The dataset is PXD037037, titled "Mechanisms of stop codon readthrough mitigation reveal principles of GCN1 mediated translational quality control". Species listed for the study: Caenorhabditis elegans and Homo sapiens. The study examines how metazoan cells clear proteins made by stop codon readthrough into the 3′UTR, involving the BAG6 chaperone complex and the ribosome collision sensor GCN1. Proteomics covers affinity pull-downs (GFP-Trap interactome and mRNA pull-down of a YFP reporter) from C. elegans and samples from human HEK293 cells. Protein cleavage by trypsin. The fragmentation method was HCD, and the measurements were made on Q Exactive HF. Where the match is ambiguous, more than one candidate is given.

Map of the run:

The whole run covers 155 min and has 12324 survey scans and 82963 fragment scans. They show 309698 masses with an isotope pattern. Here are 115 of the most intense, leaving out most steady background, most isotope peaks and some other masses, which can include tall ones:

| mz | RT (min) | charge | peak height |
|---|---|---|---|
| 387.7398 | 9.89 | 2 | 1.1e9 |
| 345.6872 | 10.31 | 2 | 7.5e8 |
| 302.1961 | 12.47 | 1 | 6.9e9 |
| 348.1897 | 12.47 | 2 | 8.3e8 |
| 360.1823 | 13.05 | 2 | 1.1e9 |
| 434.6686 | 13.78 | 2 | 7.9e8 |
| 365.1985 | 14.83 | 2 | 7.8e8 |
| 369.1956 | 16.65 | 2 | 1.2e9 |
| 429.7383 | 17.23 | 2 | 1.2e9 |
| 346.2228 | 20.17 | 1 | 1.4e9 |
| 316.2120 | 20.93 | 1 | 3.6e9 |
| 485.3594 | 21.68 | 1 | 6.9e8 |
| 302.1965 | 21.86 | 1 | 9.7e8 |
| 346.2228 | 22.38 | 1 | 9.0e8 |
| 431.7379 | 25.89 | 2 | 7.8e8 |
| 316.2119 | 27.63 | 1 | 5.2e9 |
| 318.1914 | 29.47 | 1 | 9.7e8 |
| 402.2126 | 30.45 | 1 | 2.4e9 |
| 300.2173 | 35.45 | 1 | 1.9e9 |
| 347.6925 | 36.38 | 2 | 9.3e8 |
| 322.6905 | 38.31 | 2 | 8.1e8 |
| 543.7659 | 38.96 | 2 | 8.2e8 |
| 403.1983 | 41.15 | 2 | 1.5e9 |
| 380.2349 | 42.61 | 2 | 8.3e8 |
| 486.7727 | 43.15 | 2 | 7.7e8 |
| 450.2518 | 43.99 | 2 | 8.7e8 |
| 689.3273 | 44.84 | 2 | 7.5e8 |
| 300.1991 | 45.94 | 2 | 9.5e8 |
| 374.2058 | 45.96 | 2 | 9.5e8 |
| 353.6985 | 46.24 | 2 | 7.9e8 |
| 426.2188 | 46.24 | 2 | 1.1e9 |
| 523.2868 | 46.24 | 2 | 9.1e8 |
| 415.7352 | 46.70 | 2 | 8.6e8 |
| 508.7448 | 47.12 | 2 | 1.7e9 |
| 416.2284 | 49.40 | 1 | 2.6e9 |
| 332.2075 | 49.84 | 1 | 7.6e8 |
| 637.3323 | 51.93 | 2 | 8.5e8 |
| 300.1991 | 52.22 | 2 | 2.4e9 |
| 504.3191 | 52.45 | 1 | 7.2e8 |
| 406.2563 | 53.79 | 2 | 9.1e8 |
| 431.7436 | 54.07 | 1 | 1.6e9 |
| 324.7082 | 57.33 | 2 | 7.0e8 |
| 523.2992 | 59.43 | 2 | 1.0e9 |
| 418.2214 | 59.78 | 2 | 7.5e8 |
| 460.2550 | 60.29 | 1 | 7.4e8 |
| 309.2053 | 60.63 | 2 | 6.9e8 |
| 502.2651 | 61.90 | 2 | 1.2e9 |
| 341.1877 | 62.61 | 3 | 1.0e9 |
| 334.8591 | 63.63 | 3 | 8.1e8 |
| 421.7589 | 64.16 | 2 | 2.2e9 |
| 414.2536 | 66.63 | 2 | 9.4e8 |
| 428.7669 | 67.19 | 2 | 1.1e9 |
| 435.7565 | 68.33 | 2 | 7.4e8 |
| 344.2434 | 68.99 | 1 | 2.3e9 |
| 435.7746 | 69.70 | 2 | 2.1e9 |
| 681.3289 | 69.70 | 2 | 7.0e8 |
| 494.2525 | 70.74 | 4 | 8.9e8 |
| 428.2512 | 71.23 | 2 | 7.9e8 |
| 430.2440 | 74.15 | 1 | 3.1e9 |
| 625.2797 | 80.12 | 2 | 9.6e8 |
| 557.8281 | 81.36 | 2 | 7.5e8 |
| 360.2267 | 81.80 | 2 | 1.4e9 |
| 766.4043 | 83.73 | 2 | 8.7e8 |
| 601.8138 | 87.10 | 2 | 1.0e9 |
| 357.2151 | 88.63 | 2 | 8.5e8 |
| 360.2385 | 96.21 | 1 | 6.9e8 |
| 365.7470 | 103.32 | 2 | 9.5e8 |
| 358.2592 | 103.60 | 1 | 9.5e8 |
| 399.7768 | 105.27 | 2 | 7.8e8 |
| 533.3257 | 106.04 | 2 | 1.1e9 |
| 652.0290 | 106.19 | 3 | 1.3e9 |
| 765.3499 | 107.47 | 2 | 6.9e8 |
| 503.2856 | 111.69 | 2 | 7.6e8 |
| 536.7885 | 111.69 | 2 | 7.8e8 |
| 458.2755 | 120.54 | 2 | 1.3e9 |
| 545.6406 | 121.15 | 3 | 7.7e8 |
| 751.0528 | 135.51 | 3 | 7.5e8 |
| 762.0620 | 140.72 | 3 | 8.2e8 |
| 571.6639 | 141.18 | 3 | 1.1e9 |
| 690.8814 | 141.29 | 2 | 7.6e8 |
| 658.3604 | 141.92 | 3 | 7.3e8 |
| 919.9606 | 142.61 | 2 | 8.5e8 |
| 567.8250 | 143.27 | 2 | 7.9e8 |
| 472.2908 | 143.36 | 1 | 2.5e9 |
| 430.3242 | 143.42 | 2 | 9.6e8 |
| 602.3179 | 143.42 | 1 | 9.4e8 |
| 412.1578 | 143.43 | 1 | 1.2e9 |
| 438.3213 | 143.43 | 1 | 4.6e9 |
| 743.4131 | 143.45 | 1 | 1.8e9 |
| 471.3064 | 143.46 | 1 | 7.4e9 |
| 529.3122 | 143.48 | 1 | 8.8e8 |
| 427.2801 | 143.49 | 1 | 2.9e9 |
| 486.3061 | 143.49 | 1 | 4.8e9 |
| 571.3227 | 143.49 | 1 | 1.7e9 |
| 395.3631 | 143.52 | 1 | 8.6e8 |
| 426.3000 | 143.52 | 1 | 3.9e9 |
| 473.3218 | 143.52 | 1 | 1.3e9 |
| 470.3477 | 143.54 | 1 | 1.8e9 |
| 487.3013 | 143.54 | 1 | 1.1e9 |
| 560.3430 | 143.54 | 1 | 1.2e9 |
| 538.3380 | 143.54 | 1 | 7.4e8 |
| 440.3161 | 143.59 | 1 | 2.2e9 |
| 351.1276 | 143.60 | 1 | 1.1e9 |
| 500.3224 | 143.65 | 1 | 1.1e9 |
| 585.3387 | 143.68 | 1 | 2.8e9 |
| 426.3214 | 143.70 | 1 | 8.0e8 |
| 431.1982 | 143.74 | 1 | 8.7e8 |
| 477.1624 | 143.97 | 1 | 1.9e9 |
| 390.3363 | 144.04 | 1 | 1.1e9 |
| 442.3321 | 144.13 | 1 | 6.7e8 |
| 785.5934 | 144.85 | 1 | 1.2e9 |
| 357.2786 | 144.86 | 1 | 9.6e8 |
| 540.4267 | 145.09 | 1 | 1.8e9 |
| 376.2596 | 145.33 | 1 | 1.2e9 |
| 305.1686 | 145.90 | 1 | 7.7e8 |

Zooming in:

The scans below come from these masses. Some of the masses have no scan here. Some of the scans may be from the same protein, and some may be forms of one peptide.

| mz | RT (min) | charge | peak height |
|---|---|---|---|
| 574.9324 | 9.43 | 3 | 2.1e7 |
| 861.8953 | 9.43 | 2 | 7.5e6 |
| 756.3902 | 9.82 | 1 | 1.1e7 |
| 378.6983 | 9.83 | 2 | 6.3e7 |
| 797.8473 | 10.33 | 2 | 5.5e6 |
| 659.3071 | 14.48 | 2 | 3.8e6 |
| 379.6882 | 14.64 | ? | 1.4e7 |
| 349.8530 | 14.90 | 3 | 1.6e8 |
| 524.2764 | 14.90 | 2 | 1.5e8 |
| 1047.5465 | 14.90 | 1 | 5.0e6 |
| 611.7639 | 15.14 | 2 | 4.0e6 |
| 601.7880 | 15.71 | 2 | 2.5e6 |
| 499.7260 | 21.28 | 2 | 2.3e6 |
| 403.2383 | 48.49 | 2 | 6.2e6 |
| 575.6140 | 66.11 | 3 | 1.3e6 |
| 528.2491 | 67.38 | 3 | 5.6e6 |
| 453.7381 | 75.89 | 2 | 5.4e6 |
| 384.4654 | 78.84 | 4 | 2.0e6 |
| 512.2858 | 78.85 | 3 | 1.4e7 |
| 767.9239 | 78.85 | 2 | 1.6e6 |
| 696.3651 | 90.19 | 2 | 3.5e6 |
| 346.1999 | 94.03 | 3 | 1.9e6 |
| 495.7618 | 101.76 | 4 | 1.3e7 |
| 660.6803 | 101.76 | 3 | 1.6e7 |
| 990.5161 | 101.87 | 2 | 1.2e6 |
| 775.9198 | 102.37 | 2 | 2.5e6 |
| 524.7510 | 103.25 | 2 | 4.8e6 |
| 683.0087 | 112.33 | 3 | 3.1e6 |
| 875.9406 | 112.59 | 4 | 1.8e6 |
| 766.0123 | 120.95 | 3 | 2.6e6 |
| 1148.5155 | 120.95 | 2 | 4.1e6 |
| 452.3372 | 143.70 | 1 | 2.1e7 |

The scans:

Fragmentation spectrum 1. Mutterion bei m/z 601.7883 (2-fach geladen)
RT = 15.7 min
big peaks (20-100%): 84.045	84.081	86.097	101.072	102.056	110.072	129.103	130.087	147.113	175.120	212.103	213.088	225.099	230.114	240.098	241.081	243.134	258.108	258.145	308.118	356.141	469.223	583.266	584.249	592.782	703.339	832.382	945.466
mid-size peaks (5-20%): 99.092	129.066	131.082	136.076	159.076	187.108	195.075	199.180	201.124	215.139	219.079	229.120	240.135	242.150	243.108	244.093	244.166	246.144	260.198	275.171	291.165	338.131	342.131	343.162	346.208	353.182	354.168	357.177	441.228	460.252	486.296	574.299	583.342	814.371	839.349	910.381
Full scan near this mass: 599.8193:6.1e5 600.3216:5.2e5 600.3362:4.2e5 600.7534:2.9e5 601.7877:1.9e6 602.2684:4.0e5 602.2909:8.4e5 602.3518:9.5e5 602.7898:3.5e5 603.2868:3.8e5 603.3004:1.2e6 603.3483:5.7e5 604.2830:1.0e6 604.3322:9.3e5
Annotated peaks:
  147.113 y1
  275.171 y2
  346.208 y3
  460.252 y4
  574.299 y5
  703.339 y6
  832.382 y7
  945.466 y8
  258.108 b2
  129.103 y1-H2O
  130.087 y1-NH3
  258.145 y2-NH3
  343.162 y6-H2O++
  814.371 y7-H2O
  240.098 b2-H2O
  241.081 b2-NH3
  353.182 b3-H2O
  354.168 b3-NH3
  839.349 b7-H2O
  910.381 b8-H2O
  101.072 a1
  230.114 a2
  592.782 precursor-H2O++
  215.139 internal EL-CO
  243.134 internal EL
  244.093 internal EN
  84.045 Imm-E-H2O
  84.081 Imm-K-NH3
  86.097 Imm-L/I
  102.056 Imm-E
Proposed sequence: QELEENNAQK (prob. 99%)
Protein: Multidrug resistance protein pgp-1 (pgp-1, P34712)

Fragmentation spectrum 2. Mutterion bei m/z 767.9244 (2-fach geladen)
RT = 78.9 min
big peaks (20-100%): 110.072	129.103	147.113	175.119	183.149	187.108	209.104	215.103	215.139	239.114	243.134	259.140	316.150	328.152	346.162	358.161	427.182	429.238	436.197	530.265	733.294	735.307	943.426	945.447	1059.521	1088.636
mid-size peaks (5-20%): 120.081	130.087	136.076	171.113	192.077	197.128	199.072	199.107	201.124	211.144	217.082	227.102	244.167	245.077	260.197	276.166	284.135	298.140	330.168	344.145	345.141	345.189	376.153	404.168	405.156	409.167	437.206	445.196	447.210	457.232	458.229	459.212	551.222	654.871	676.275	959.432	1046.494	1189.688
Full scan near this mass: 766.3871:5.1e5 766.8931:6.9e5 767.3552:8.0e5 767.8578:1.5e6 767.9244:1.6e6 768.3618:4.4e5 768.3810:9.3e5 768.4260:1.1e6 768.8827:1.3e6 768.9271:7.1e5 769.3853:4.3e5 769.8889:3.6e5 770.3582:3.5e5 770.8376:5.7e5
Annotated peaks:
  147.113 y1
  260.197 y2
  1088.636 y10
  1189.688 y11
  209.104 b2
  346.162 b3
  447.210 b4
  129.103 y1-H2O
  130.087 y1-NH3
  654.871 y12-H2O++
  328.152 b3-H2O
  530.265 internal PTFSP
  110.072 Imm-H
  120.081 Imm-F
Proposed sequence: AHHTPTFSPTVVLK (prob. 90%)
Protein: Splicing factor U2AF 35 kDa subunit (uaf-2, Q9U2U0)

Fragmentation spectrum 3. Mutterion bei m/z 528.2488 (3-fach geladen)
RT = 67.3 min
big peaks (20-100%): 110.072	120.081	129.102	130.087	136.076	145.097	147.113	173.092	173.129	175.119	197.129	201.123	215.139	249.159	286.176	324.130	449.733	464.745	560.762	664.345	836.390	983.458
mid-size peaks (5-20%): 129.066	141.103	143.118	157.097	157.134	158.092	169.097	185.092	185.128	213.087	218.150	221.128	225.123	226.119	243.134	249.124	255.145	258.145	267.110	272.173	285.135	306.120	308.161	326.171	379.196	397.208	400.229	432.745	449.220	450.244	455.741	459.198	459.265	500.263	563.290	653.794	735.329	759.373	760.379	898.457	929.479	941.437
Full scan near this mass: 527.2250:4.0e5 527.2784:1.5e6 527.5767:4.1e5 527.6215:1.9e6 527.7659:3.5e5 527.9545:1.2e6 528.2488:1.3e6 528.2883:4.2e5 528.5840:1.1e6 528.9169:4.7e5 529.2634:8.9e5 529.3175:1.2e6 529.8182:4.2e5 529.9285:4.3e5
Annotated peaks:
  175.119 y1
  272.173 y2
  400.229 y3
  563.290 y4
  664.345 y5
  836.390 y7
  983.458 y8
  560.762 y9++
  653.794 y11++
  735.329 y12++
  158.092 y1-NH3
  255.145 y2-NH3
  249.159 a2
  306.120 internal GEH-H2O
  324.130 internal GEH
  110.072 Imm-H
  120.081 Imm-F
  136.076 Imm-Y
Proposed sequence: IYGEHFGDTYQPR (prob. 99%)
Protein: ACid Phosphatase family (acp-5, Q19390)

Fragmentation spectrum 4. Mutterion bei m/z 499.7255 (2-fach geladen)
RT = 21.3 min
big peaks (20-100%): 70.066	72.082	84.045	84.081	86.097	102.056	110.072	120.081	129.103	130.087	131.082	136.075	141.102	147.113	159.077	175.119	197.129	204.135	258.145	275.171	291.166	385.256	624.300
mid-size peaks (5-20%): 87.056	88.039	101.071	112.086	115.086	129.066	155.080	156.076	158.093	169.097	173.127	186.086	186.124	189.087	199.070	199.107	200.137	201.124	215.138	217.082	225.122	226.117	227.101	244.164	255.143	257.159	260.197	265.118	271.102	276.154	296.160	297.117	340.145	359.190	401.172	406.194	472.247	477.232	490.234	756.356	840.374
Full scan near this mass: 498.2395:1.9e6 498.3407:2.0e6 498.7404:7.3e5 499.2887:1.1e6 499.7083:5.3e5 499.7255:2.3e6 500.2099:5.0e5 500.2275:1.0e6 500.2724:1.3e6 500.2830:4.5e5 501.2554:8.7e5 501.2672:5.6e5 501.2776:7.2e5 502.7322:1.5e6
Annotated peaks:
  147.113 y1
  204.135 y2
  291.166 y3
  406.194 y4
  477.232 y5
  624.300 y6
  840.374 y8
  159.077 b2
  129.103 y1-H2O
  130.087 y1-NH3
  186.124 y2-H2O
  131.082 a2
  84.045 Imm-E-H2O
  84.081 Imm-K-NH3
  88.039 Imm-D
  102.056 Imm-E
  120.081 Imm-F
Proposed sequence: SASEFADSGK (prob. 99%)
Protein: Multidrug resistance protein pgp-1 (pgp-1, P34712)

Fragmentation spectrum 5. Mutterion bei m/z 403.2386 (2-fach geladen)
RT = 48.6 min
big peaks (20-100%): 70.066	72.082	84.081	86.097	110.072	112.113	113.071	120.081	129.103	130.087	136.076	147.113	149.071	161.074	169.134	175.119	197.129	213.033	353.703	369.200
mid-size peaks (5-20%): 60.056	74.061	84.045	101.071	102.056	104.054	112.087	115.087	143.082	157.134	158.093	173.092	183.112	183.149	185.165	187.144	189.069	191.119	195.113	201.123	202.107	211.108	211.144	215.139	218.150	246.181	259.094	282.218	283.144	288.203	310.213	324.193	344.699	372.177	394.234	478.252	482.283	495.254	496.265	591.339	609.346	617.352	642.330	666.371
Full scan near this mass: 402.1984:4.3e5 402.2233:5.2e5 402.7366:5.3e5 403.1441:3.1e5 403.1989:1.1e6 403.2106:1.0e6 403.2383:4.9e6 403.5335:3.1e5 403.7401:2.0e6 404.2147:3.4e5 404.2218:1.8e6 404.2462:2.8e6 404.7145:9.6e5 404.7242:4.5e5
Annotated peaks: nothing assigned
Proposed sequence: unidentified

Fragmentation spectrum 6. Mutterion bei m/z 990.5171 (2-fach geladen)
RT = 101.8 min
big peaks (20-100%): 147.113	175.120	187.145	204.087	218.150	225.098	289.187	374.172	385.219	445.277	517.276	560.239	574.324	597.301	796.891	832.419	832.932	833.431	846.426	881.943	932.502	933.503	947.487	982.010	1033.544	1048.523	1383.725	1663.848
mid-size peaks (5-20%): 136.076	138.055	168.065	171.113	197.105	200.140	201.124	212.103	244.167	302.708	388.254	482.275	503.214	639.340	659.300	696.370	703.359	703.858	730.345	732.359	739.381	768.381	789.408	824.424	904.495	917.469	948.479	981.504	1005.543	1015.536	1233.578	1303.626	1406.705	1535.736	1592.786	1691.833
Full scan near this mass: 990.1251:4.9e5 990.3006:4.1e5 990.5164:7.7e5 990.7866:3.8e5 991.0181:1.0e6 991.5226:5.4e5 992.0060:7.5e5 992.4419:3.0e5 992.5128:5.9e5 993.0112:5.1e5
Annotated peaks:
  147.113 y1
  218.150 y2
  289.187 y3
  388.254 y4
  445.277 y5
  574.324 y6
  703.359 y7
  947.487 y9
  1048.523 y10
  1383.725 y13
  385.219 b3
  482.275 b4
  597.301 b5
  696.370 b6
  833.431 b7
  932.502 b8
  1033.544 b9
  517.276 b9++
  639.340 b11++
  1406.705 b12
  703.858 b12++
  1535.736 b13
  768.381 b13++
  1592.786 b14
  796.891 b14++
  1691.833 b15
  846.426 b15++
  881.943 b16++
  917.469 b17++
  200.140 y2-H2O
  832.419 y8-H2O
  789.408 y15-H2O++
  1015.536 b9-H2O
  201.124 a2
  904.495 a8
  1005.543 a9
  1663.848 a15
  981.504 precursor-H2O++
  982.010 precursor-NH3++
  171.113 internal VA
  374.172 internal PFE
  503.214 internal PFEE
  560.239 internal PFEEG
  659.300 internal PFEEGV
Proposed sequence: DLRPDVHVTPFEEGVAAK (prob. 99%)
Protein: A-to-I RNA editing regulator adr-1 (adr-1, Q9U3D6)

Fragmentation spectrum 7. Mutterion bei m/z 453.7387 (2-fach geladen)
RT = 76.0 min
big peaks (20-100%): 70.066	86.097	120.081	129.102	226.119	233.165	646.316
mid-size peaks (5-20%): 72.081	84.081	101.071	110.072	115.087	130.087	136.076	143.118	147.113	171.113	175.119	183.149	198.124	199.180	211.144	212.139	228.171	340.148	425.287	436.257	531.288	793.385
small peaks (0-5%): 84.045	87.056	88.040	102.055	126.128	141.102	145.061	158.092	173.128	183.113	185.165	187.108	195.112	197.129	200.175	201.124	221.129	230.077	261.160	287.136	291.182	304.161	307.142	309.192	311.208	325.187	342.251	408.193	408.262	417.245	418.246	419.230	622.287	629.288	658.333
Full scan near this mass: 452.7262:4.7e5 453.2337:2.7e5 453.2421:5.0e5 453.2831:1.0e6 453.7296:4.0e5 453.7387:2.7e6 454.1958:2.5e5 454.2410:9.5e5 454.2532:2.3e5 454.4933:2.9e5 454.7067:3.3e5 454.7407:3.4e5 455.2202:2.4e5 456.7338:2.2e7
Annotated peaks:
  175.119 y1
  304.161 y2
  417.245 y3
  531.288 y4
  646.316 y5
  793.385 y6
  261.160 b2
  158.092 y1-NH3
  287.136 y2-NH3
  629.288 y5-NH3
  233.165 a2
  84.045 Imm-E-H2O
  86.097 Imm-L/I
  87.056 Imm-N
  88.040 Imm-D
  102.055 Imm-E
  120.081 Imm-F
Proposed sequence: LFDNLER (prob. 95%)
Protein: Multidrug resistance protein pgp-1 (pgp-1, P34712)

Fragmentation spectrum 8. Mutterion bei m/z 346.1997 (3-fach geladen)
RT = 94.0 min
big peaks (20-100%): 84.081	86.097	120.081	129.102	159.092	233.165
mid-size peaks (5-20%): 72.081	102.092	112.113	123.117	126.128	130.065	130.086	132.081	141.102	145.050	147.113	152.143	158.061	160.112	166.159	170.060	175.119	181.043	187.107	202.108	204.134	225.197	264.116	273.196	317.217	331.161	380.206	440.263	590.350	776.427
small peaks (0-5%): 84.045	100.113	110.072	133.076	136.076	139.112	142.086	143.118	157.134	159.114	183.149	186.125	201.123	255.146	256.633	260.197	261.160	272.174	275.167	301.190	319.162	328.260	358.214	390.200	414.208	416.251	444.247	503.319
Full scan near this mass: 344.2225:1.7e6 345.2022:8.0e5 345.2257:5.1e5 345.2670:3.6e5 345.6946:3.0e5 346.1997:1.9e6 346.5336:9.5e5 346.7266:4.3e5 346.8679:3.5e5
Annotated peaks:
  147.113 y1
  260.197 y2
  317.217 y3
  159.114 y3++
  503.319 y4
  590.350 y5
  776.427 y6
  261.160 b2
  129.102 y1-H2O
  130.086 y1-NH3
  380.206 y6-NH3++
  233.165 a2
  331.161 internal SK[Carboxymethyl]G
  444.247 internal SK[Carboxymethyl]GI
  84.081 Imm-K-NH3
  86.097 Imm-L/I
  120.081 Imm-F
  159.092 Imm-W
Proposed sequence: FIWSK[Carboxymethyl]GIK (prob. 75%); alternatively something unlisted (prob. 25%)
Protein: Large ribosomal subunit protein eL31 (rpl-31, Q9U332), if the peptide is right

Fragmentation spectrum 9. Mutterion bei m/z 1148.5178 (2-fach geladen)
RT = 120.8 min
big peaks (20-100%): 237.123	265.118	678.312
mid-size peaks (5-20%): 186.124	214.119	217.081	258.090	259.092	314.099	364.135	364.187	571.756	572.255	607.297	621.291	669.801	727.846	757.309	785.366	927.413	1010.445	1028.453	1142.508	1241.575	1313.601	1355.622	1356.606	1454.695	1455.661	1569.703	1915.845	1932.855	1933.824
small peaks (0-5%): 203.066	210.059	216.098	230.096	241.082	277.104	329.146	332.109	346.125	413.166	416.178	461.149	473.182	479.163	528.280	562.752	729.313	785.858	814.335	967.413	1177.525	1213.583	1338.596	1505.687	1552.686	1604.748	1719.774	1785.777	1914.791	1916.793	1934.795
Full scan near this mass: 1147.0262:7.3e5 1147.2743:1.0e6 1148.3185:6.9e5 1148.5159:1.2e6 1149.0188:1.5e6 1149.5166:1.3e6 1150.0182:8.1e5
Annotated peaks:
  277.104 y2
  364.135 y3
  479.163 y4
  1313.601 y12
  265.118 b2
  364.187 b3
  1177.525 b10
  1505.687 b13
  1604.748 b14
  259.092 y2-H2O
  346.125 y3-H2O
  461.149 y4-H2O
  1915.845 b17-NH3
  237.123 a2
  186.124 internal NV-CO
  203.066 internal DS
  214.119 internal NV
  216.098 internal TN
  217.081 internal SE
  230.096 internal PC[Carbamidomethyl]-CO
  258.090 internal PC[Carbamidomethyl]
  314.099 internal DSE-H2O
  329.146 internal NVD
  332.109 internal DSE
  416.178 internal NVDS
  473.182 internal PC[Carbamidomethyl]TN
  757.309 internal PC[Carbamidomethyl]TNFH
Proposed sequence: TYVPC[Carbamidomethyl]TNFHGLTNVNVDSEE (prob. 90%)
Protein: Large ribosomal subunit protein eL31 (rpl-31, Q9U332)

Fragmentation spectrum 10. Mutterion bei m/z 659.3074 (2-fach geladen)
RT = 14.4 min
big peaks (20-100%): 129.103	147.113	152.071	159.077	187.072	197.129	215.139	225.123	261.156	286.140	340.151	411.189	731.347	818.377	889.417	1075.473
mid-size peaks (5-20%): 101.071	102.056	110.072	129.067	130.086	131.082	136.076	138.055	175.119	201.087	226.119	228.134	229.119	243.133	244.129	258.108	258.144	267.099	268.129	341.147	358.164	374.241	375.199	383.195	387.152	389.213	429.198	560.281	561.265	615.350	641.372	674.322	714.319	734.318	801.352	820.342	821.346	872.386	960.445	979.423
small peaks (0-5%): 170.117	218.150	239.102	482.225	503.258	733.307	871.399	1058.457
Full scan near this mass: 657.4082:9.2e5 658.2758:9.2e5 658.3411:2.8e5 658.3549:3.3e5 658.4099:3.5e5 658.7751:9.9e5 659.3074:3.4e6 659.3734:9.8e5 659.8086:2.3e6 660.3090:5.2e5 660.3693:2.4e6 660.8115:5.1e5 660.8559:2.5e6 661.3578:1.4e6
Annotated peaks:
  147.113 y1
  261.156 y2
  375.199 y3
  503.258 y4
  560.281 y5
  674.322 y6
  731.347 y7
  818.377 y8
  889.417 y9
  960.445 y10
  1075.473 y11
  243.133 b2
  358.164 b3
  429.198 b4
  129.103 y1-H2O
  130.086 y1-NH3
  244.129 y2-NH3
  714.319 y7-NH3
  801.352 y8-NH3
  871.399 y9-H2O
  872.386 y9-NH3
  1058.457 y11-NH3
  225.123 b2-H2O
  340.151 b3-H2O
  411.189 b4-H2O
  482.225 b5-H2O
  102.056 a1
  215.139 a2
  131.082 internal AS-CO
  159.077 internal AS
  187.072 internal DA
  229.119 internal ID
  258.108 internal DAA
  101.071 Imm-Q
Proposed sequence: EIDAASGNGQNNK (prob. 99%)
Protein: A-to-I RNA editing regulator adr-1 (adr-1, Q9U3D6)

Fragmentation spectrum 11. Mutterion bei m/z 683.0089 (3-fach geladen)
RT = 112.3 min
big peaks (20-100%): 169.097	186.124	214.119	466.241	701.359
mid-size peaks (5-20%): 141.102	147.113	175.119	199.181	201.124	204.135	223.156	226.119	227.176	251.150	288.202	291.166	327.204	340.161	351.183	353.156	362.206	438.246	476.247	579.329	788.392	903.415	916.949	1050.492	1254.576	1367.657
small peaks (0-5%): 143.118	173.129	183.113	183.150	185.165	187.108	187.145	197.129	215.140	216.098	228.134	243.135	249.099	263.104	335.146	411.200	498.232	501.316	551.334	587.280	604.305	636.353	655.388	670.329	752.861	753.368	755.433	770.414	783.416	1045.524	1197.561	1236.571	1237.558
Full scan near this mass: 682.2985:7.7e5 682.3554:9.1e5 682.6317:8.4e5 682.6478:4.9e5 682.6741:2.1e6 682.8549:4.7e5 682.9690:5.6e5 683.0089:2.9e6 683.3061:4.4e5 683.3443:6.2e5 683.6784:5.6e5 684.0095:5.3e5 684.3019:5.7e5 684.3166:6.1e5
Annotated peaks:
  147.113 y1
  204.135 y2
  291.166 y3
  362.206 y4
  476.247 y5
  604.305 y6
  701.359 y7
  351.183 y7++
  788.392 y8
  903.415 y9
  1050.492 y10
  1197.561 y11
  1254.576 y12
  1367.657 y13
  752.861 y14++
  916.949 y17++
  214.119 b2
  327.204 b3
  187.108 y2-NH3
  587.280 y6-NH3
  1236.571 y12-H2O
  1237.558 y12-NH3
  186.124 a2
  173.129 internal LS-CO
  183.113 internal LS-H2O
  201.124 internal LS
  216.098 internal SQ
  223.156 internal HI-CO
  226.119 internal PQ
  251.150 internal HI
  263.104 internal FD
  335.146 internal SQH-H2O
  340.161 internal PQN
  353.156 internal SQH
  411.200 internal PQNA
  466.241 internal LSQH
  498.232 internal PQNAS
  753.368 y14++ 13C
Proposed sequence: NVLSQHIGFFDSPQNASGK at M+1 (prob. 99%)
Protein: Multidrug resistance protein pgp-1 (pgp-1, P34712)

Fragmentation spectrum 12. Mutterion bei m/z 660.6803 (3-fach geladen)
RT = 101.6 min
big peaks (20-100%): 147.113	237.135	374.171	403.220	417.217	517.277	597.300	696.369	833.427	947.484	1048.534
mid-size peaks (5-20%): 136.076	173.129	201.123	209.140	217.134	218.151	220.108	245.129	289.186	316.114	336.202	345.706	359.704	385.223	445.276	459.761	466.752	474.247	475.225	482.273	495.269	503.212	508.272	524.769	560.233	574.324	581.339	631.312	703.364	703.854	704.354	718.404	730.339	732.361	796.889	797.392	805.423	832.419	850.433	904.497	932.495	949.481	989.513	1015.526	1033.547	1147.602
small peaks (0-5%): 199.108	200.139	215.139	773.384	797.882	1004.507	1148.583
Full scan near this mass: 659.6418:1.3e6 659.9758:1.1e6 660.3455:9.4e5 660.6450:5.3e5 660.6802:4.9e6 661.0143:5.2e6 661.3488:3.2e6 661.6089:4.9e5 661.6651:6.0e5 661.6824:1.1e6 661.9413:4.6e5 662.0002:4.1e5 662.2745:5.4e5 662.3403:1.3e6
Same neutral mass as scan 6, at another charge and at about the same time. Shared peaks include scan 6's y1, y2, y3, y5, y6, y7, y9 and y10.
Annotated peaks:
  147.113 y1
  218.151 y2
  289.186 y3
  445.276 y5
  574.324 y6
  703.364 y7
  850.433 y8
  947.484 y9
  474.247 y9++
  1048.534 y10
  524.769 y10++
  1147.602 y11
  385.223 b3
  482.273 b4
  597.300 b5
  696.369 b6
  833.427 b7
  417.217 b7++
  932.495 b8
  466.752 b8++
  1033.547 b9
  517.277 b9++
  703.854 b12++
  796.889 b14++
  200.139 y2-H2O
  832.419 y8-H2O
  1015.526 b9-H2O
  508.272 b9-H2O++
  201.123 a2
  904.497 a8
  199.108 internal TP
  209.140 internal VH-CO
  217.134 internal PF-CO
  237.135 internal VH
  245.129 internal PF
  316.114 internal EEG
  336.202 internal VHV
  374.171 internal PFE
  503.212 internal PFEE
  560.233 internal PFEEG
  704.354 b12++ 13C
  797.392 b14++ 13C
Proposed sequence: DLRPDVHVTPFEEGVAAK (prob. 99%)
Protein: A-to-I RNA editing regulator adr-1 (adr-1, Q9U3D6)

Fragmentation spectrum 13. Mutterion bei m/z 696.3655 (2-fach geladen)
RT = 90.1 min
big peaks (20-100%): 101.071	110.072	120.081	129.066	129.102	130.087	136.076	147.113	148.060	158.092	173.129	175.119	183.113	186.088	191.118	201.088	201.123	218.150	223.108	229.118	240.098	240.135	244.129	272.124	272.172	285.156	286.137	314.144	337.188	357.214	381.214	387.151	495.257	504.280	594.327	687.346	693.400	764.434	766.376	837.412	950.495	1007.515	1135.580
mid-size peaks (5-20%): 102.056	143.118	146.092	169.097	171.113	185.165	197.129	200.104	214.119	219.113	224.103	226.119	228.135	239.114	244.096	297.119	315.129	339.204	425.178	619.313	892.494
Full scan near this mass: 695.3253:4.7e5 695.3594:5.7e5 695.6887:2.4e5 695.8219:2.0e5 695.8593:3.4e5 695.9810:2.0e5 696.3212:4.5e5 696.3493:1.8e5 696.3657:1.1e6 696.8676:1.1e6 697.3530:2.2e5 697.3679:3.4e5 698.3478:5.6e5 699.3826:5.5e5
Annotated peaks:
  147.113 y1
  218.150 y2
  381.214 y3
  495.257 y4
  594.327 y5
  693.400 y6
  764.434 y7
  892.494 y8
  1007.515 y9
  229.118 b2
  286.137 b3
  129.102 y1-H2O
  130.087 y1-NH3
  201.123 a2
  272.124 internal N[Deamidated]GV
  315.129 internal DQA
  387.151 internal N[Deamidated]GVD
  101.071 Imm-Q
  136.076 Imm-Y
Proposed sequence: LN[Deamidated]GVDQAVVNYAK (prob. 98%)
Protein: A-to-I RNA editing regulator adr-1 (adr-1, Q9U3D6)

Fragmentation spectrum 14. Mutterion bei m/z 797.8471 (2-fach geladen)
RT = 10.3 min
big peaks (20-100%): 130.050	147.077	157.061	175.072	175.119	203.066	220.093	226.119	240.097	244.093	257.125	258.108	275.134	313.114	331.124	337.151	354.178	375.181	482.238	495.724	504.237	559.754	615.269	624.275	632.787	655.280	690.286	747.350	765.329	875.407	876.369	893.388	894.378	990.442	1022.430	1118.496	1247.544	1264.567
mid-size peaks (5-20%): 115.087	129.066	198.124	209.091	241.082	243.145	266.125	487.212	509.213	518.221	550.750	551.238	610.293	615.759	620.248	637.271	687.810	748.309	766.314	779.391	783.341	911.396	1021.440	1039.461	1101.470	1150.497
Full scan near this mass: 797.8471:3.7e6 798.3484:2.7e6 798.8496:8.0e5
Annotated peaks:
  147.077 y1
  275.134 y2
  518.221 y4
  655.280 y5
  783.341 y6
  911.396 y7
  1039.461 y8
  1264.567 y10
  632.787 y10++
  203.066 b2
  331.124 b3
  129.066 y1-H2O
  130.050 y1-NH3
  257.125 y2-H2O
  258.108 y2-NH3
  637.271 y5-H2O
  765.329 y6-H2O
  766.314 y6-NH3
  893.388 y7-H2O
  894.378 y7-NH3
  1021.440 y8-H2O
  1022.430 y8-NH3
  1150.497 y9-NH3
  1247.544 y10-NH3
  624.275 y10-NH3++
  687.810 y11-H2O++
  313.114 b3-H2O
  175.072 a2
  198.124 internal QP-CO
  226.119 internal QP
  244.093 internal DQ
  266.125 internal QH
  354.178 internal QPQ
  482.238 internal QPQQ
  509.213 internal QHQD
  610.293 internal PQQQQ
  747.350 internal PQQQQH
Proposed sequence: SDQPQQQQHQDQQ (prob. 99%)
Protein: Secreted protein (CELE_Y39B6A.5, Q9NET2)

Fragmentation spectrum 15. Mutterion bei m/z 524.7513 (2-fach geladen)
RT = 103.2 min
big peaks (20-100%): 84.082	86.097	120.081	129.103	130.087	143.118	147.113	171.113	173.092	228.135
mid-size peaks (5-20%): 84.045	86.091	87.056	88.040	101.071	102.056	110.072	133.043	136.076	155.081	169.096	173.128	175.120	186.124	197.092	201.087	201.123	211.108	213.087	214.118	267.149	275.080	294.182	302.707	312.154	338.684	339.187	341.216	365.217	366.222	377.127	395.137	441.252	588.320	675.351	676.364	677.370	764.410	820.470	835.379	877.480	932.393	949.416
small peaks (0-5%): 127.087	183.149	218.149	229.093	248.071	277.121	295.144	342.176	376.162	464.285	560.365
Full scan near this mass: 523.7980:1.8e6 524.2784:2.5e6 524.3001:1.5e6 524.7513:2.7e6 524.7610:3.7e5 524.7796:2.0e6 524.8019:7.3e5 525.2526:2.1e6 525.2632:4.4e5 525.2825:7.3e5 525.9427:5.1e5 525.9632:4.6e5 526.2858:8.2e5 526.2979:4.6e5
Annotated peaks:
  147.113 y1
  294.182 y2
  441.252 y3
  588.320 y4
  675.351 y5
  835.379 y6
  949.416 y7
  214.118 b2
  129.103 y1-H2O
  130.087 y1-NH3
  932.393 y7-NH3
  197.092 b2-NH3
  186.124 a2
  377.127 internal C[Carbamidomethyl]SF-H2O
  395.137 internal C[Carbamidomethyl]SF
  84.082 Imm-K-NH3
  87.056 Imm-N
  120.081 Imm-F
  133.043 Imm-C(cam)
Proposed sequence: VNC[Carbamidomethyl]SFFFK (prob. 99%)
Protein: Splicing factor U2AF 35 kDa subunit (uaf-2, Q9U2U0)

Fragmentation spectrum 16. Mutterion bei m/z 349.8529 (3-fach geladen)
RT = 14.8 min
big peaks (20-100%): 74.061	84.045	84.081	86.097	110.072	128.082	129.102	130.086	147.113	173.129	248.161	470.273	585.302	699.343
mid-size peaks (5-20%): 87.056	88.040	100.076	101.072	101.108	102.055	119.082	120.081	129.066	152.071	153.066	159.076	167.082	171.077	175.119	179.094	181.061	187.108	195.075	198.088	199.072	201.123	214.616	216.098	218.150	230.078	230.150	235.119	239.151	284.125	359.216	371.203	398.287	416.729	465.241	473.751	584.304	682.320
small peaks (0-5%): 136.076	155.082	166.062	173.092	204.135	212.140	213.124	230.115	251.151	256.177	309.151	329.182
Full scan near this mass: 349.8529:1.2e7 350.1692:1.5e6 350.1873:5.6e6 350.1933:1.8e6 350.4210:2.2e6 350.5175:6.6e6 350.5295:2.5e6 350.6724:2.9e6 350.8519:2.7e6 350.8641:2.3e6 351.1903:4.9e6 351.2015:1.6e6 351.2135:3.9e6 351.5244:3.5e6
Annotated peaks:
  147.113 y1
  74.061 y1++
  248.161 y2
  359.216 y6++
  416.729 y7++
  473.751 y8++
  216.098 b2
  129.102 y1-H2O
  130.086 y1-NH3
  230.150 y2-H2O
  173.092 y3-H2O++
  465.241 y8-NH3++
  198.088 b2-H2O
  199.072 b2-NH3
  371.203 internal DVR
  470.273 internal DVRV
  84.081 Imm-K-NH3
  87.056 Imm-N
  88.040 Imm-D
  101.108 Imm-K
Proposed sequence: TNDVRVDTK (prob. 99%)
Protein: Large ribosomal subunit protein eL31 (rpl-31, Q9U332)

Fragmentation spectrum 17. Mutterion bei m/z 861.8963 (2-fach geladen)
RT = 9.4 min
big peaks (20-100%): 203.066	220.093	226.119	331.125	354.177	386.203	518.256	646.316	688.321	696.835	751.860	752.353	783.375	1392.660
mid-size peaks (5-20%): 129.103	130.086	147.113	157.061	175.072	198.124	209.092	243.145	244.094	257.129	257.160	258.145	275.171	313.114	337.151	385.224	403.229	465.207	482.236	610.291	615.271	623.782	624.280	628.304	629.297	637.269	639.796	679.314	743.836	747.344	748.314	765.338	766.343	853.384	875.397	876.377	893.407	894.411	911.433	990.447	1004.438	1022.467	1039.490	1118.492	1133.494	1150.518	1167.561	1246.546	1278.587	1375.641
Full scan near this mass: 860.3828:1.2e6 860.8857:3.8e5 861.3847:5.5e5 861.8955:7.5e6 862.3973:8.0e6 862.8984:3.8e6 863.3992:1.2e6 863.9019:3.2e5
Against scan 14, the neutral mass is about 128.10 Da heavier. The peaks in common include scan 14's b2 and b3. Shifted by that mass: that scan's y1 to 275.171 (y2 here), y2 to 403.229 (y3 here), y4 to 646.316 (y5 here), y5 to 783.375 (y6 here), y6 to 911.433 (y7 here).
Annotated peaks:
  147.113 y1
  275.171 y2
  403.229 y3
  518.256 y4
  646.316 y5
  783.375 y6
  911.433 y7
  1039.490 y8
  1167.561 y9
  1392.660 y11
  696.835 y11++
  203.066 b2
  331.125 b3
  129.103 y1-H2O
  130.086 y1-NH3
  257.160 y2-H2O
  258.145 y2-NH3
  386.203 y3-NH3
  628.304 y5-H2O
  766.343 y6-NH3
  894.411 y7-NH3
  1022.467 y8-NH3
  1150.518 y9-NH3
  1278.587 y10-NH3
  639.796 y10-NH3++
  1375.641 y11-NH3
  688.321 y11-NH3++
  751.860 y12-H2O++
  752.353 y12-NH3++
  313.114 b3-H2O
  175.072 a2
  853.384 precursor-NH3++
  198.124 internal QP-CO
  226.119 internal QP
  244.094 internal DQ
  354.177 internal QPQ
  482.236 internal QPQQ
  610.291 internal PQQQQ
Proposed sequence: SDQPQQQQHQDQQK (prob. 99%)
Protein: Secreted protein (CELE_Y39B6A.5, Q9NET2)

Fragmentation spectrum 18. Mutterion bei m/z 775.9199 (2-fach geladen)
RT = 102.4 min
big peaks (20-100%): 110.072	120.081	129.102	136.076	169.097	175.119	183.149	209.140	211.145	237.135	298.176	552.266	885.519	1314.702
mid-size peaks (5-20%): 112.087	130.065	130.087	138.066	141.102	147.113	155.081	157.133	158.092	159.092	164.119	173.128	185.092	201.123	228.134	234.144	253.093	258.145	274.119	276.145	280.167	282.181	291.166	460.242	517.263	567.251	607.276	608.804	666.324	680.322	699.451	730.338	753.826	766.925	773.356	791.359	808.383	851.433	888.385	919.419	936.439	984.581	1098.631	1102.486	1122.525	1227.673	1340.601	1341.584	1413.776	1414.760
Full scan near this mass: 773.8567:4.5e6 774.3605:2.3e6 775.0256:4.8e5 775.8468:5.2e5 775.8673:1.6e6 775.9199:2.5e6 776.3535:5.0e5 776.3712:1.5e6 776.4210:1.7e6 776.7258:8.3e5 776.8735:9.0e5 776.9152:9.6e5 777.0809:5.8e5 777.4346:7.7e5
Annotated peaks:
  175.119 y1
  699.451 y7
  885.519 y9
  984.581 y10
  1098.631 y11
  1227.673 y12
  1314.702 y13
  1413.776 y14
  237.135 b2
  567.251 b5
  666.324 b6
  158.092 y1-NH3
  209.140 a2
  766.925 precursor-H2O++
  110.072 Imm-H
  112.087 Imm-R-NH3
Proposed sequence: HVSENVGELAAGIVR (prob. 99%)
Protein: COP9 signalosome complex subunit 3 (csn-3, Q9N425)

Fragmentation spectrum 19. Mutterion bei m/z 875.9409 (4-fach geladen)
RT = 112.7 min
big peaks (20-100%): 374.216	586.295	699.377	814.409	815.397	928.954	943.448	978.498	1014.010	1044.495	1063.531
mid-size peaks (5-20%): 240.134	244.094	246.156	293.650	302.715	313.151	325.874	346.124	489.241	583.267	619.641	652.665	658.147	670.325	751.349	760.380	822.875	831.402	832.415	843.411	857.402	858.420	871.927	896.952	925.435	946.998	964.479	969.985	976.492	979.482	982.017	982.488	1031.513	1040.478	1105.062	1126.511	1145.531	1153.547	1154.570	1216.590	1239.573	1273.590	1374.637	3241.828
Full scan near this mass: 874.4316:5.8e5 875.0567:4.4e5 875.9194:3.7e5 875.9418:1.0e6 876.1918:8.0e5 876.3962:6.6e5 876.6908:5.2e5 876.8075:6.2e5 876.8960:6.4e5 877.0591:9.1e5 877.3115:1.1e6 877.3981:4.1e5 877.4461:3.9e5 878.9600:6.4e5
Annotated peaks:
  246.156 y2
  374.216 y3
  489.241 y4
  586.295 y5
  293.650 y5++
  699.377 y6
  814.409 y7
  943.448 y8
  1044.495 y9
  1145.531 y10
  1216.590 y11
  1273.590 y12
  1374.637 y13
  1040.478 b11
  1153.547 b12
  751.349 b15++
  815.397 b16++
  871.927 b17++
  928.954 b18++
  619.641 b18+++
  978.498 b19++
  652.665 b19+++
  1014.010 b20++
  1063.531 b21++
  925.435 y8-H2O
  969.985 b19-NH3++
  1105.062 b22-H2O++
  244.094 internal DQ
  346.124 internal TED
Proposed sequence: LVGVSHGM[Oxidation]GADLPNHQLNVAVTGATTEDLPDQAR at M+1 (prob. 90%); alternatively LVGVSH[Oxidation]GMGADLPNHQLNVAVTGATTEDLPDQAR at M+1 (prob. 5%)
Too few site-determining ions to place the modification firmly.
Protein: Lipase_GDSL domain-containing protein (CELE_F36A2.9, Q8I4J6)

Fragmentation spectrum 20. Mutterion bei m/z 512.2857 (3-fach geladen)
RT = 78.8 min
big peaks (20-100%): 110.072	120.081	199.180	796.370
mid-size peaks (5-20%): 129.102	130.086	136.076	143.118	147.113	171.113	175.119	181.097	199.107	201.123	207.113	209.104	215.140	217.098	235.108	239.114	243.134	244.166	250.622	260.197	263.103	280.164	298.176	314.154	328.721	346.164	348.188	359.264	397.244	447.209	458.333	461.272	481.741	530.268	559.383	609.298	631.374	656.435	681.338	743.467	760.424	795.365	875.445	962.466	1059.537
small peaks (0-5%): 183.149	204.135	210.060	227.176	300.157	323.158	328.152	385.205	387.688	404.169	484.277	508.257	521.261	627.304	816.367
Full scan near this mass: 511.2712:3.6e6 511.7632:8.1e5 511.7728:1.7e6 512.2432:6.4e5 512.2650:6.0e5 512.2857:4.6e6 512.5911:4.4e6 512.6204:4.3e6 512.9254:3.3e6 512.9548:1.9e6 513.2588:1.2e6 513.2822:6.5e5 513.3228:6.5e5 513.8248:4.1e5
Same neutral mass as scan 2, at another charge and at about the same time. Recurring here: scan 2's b2, b3, b4, y1 and y2.
Annotated peaks:
  147.113 y1
  260.197 y2
  359.264 y3
  458.333 y4
  559.383 y5
  656.435 y6
  328.721 y6++
  743.467 y7
  209.104 b2
  346.164 b3
  447.209 b4
  323.158 b6++
  129.102 y1-H2O
  130.086 y1-NH3
  328.152 b3-H2O
  627.304 b6-H2O
  314.154 b6-H2O++
  387.688 b7-H2O++
  171.113 internal TP-CO
  181.097 internal TP-H2O
  199.107 internal TP
  201.123 internal TV
  207.113 internal FS-CO
  217.098 internal FS-H2O
  235.108 internal FS
  239.114 internal HT
  280.164 internal PTV-H2O
  298.176 internal PTV
  300.157 internal TPT
  397.244 internal PTVV
  110.072 Imm-H
  120.081 Imm-F
Proposed sequence: AHHTPTFSPTVVLK (prob. 99%)
Protein: Splicing factor U2AF 35 kDa subunit (uaf-2, Q9U2U0)

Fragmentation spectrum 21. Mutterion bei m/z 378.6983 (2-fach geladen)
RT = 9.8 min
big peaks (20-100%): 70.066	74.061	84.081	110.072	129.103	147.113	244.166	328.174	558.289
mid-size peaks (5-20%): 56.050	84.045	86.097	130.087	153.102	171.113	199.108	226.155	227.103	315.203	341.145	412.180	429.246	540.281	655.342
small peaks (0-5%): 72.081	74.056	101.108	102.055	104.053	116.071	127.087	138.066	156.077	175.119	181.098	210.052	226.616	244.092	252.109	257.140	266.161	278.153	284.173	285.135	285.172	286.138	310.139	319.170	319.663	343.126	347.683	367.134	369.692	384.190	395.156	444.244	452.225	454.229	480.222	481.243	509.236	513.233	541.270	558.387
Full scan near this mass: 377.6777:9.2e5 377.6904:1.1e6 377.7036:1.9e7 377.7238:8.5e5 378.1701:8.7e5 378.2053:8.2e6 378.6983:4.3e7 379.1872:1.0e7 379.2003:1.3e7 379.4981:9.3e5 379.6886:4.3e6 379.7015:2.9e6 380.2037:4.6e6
Annotated peaks:
  147.113 y1
  244.166 y2
  315.203 y3
  429.246 y4
  558.289 y5
  655.342 y6
  328.174 y6++
  199.108 b2
  513.233 b5
  129.103 y1-H2O
  130.087 y1-NH3
  226.155 y2-H2O
  540.281 y5-H2O
  319.170 y6-H2O++
  319.663 y6-NH3++
  181.098 b2-H2O
  310.139 b3-H2O
  74.061 a1
  171.113 a2
  369.692 precursor-H2O++
  227.103 internal PE
  244.092 internal EN
  341.145 internal PEN
  412.180 internal PENA
  509.236 internal PENAP
  70.066 Imm-P
  84.045 Imm-E-H2O
  84.081 Imm-K-NH3
  101.108 Imm-K
  102.055 Imm-E
Proposed sequence: TPENAPK (prob. 99%)
Protein: Secreted protein (CELE_Y39B6A.5, Q9NET2)

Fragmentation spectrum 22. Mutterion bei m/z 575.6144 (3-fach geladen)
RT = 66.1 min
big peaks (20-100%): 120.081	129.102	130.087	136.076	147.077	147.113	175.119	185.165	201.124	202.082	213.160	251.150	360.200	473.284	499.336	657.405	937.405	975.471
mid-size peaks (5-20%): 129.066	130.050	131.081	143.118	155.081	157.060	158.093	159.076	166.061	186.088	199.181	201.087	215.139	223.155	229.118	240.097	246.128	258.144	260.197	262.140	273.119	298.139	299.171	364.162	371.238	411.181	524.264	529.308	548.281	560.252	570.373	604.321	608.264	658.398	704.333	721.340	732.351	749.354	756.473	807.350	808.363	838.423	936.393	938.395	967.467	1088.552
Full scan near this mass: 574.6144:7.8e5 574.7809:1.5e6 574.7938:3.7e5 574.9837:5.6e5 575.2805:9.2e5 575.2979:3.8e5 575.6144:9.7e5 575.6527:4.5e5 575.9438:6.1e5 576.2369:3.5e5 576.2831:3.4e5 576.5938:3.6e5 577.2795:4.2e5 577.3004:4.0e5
Annotated peaks:
  175.119 y1
  360.200 y4
  473.284 y5
  604.321 y6
  975.471 y10
  1088.552 y11
  202.082 b2
  273.119 b3
  749.354 b7
  158.093 y1-NH3
  186.088 internal GAG
  298.139 internal APE
  299.171 internal IGAG
  364.162 internal PEH
Proposed sequence: SNAPEHIP[Oxidation]GSNMIGAGR at M+1 (prob. 85%); alternatively something unlisted (prob. 15%)
Protein: Secreted protein (CELE_Y39B6A.5, Q9NET2)

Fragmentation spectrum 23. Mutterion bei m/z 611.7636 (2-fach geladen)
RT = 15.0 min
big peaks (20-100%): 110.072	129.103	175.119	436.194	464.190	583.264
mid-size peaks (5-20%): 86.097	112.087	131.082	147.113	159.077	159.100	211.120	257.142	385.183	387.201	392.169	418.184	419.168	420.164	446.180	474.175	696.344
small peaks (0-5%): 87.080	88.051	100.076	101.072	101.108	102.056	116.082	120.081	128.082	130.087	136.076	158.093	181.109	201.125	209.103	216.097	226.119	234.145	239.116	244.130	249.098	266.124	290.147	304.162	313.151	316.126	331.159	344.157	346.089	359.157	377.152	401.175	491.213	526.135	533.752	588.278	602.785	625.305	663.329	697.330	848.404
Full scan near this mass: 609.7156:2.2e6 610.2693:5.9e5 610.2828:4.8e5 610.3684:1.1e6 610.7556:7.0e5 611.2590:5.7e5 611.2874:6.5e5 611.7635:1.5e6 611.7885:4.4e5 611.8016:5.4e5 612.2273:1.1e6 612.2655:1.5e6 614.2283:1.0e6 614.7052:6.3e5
Annotated peaks: nothing assigned
Proposed sequence: no peptide assigned

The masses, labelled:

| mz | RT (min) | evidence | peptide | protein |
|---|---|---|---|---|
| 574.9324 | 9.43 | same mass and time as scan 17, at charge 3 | SDQPQQQQHQDQQK | Secreted protein (Q9NET2) |
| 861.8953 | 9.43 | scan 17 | SDQPQQQQHQDQQK | Secreted protein (Q9NET2) |
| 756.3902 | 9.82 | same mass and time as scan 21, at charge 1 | TPENAPK | Secreted protein (Q9NET2) |
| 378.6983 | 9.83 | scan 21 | TPENAPK | Secreted protein (Q9NET2) |
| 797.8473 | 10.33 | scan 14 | SDQPQQQQHQDQQ | Secreted protein (Q9NET2) |
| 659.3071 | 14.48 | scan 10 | EIDAASGNGQNNK | adr-1 |
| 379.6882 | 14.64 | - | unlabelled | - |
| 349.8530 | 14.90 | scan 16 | TNDVRVDTK | rpl-31 |
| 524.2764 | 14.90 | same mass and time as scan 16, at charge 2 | TNDVRVDTK | rpl-31 |
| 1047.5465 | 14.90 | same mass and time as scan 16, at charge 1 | TNDVRVDTK | rpl-31 |
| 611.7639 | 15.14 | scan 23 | unlabelled | - |
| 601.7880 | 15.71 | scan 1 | QELEENNAQK | pgp-1 |
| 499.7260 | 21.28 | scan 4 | SASEFADSGK | pgp-1 |
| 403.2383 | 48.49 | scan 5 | unlabelled | - |
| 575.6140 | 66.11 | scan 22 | SNAPEHIP[Oxidation]GSNMIGAGR at M+1 | Secreted protein (Q9NET2) |
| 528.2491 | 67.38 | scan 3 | IYGEHFGDTYQPR | acp-5 |
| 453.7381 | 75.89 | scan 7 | LFDNLER | pgp-1 |
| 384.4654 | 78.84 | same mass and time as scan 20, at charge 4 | AHHTPTFSPTVVLK | uaf-2 |
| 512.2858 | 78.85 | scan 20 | AHHTPTFSPTVVLK | uaf-2 |
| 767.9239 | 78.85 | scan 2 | AHHTPTFSPTVVLK | uaf-2 |
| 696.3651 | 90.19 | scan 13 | LN[Deamidated]GVDQAVVNYAK | adr-1 |
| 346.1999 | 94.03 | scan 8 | FIWSK[Carboxymethyl]GIK (uncertain) | rpl-31, if the peptide is right |
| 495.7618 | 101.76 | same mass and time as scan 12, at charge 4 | DLRPDVHVTPFEEGVAAK | adr-1 |
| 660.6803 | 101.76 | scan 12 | DLRPDVHVTPFEEGVAAK | adr-1 |
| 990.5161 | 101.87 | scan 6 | DLRPDVHVTPFEEGVAAK | adr-1 |
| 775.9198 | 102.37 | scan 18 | HVSENVGELAAGIVR | csn-3 |
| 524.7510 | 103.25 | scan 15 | VNC[Carbamidomethyl]SFFFK | uaf-2 |
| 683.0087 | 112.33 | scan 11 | NVLSQHIGFFDSPQNASGK at M+1 | pgp-1 |
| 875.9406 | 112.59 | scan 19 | LVGVSHGM[Oxidation]GADLPNHQLNVAVTGATTEDLPDQAR at M+1 (site uncertain) | Lipase_GDSL domain-containing protein (Q8I4J6) |
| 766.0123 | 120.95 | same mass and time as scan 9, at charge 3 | TYVPC[Carbamidomethyl]TNFHGLTNVNVDSEE | rpl-31 |
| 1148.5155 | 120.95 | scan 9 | TYVPC[Carbamidomethyl]TNFHGLTNVNVDSEE | rpl-31 |
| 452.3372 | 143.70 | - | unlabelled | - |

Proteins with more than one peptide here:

- Scans 1, 4, 7 and 11: 4 peptides of Multidrug resistance protein pgp-1 (pgp-1, P34712). These scans cover residues 199-205, 728-737, 836-854 and 927-936 of its 1321 residues.
- Scans 2, 15 and 20: 2 peptides of Splicing factor U2AF 35 kDa subunit (uaf-2, Q9U2U0). These scans cover residues 24-31 and 44-57 of its 285 residues.
- Scans 6, 10, 12 and 13: 3 peptides of A-to-I RNA editing regulator adr-1 (adr-1, Q9U3D6). These scans cover residues 237-254, 262-274 and 908-920 of its 964 residues.
- Scans 9 and 16: 2 peptides of Large ribosomal subunit protein eL31 (rpl-31, Q9U332). These scans cover residues 55-63 and 103-122 of its 122 residues. Scan 8 may belong here too.
- Scans 14, 17, 21 and 22: 4 peptides of Secreted protein (CELE_Y39B6A.5, Q9NET2). These scans cover residues 29-52 and 69-82 of its 82 residues.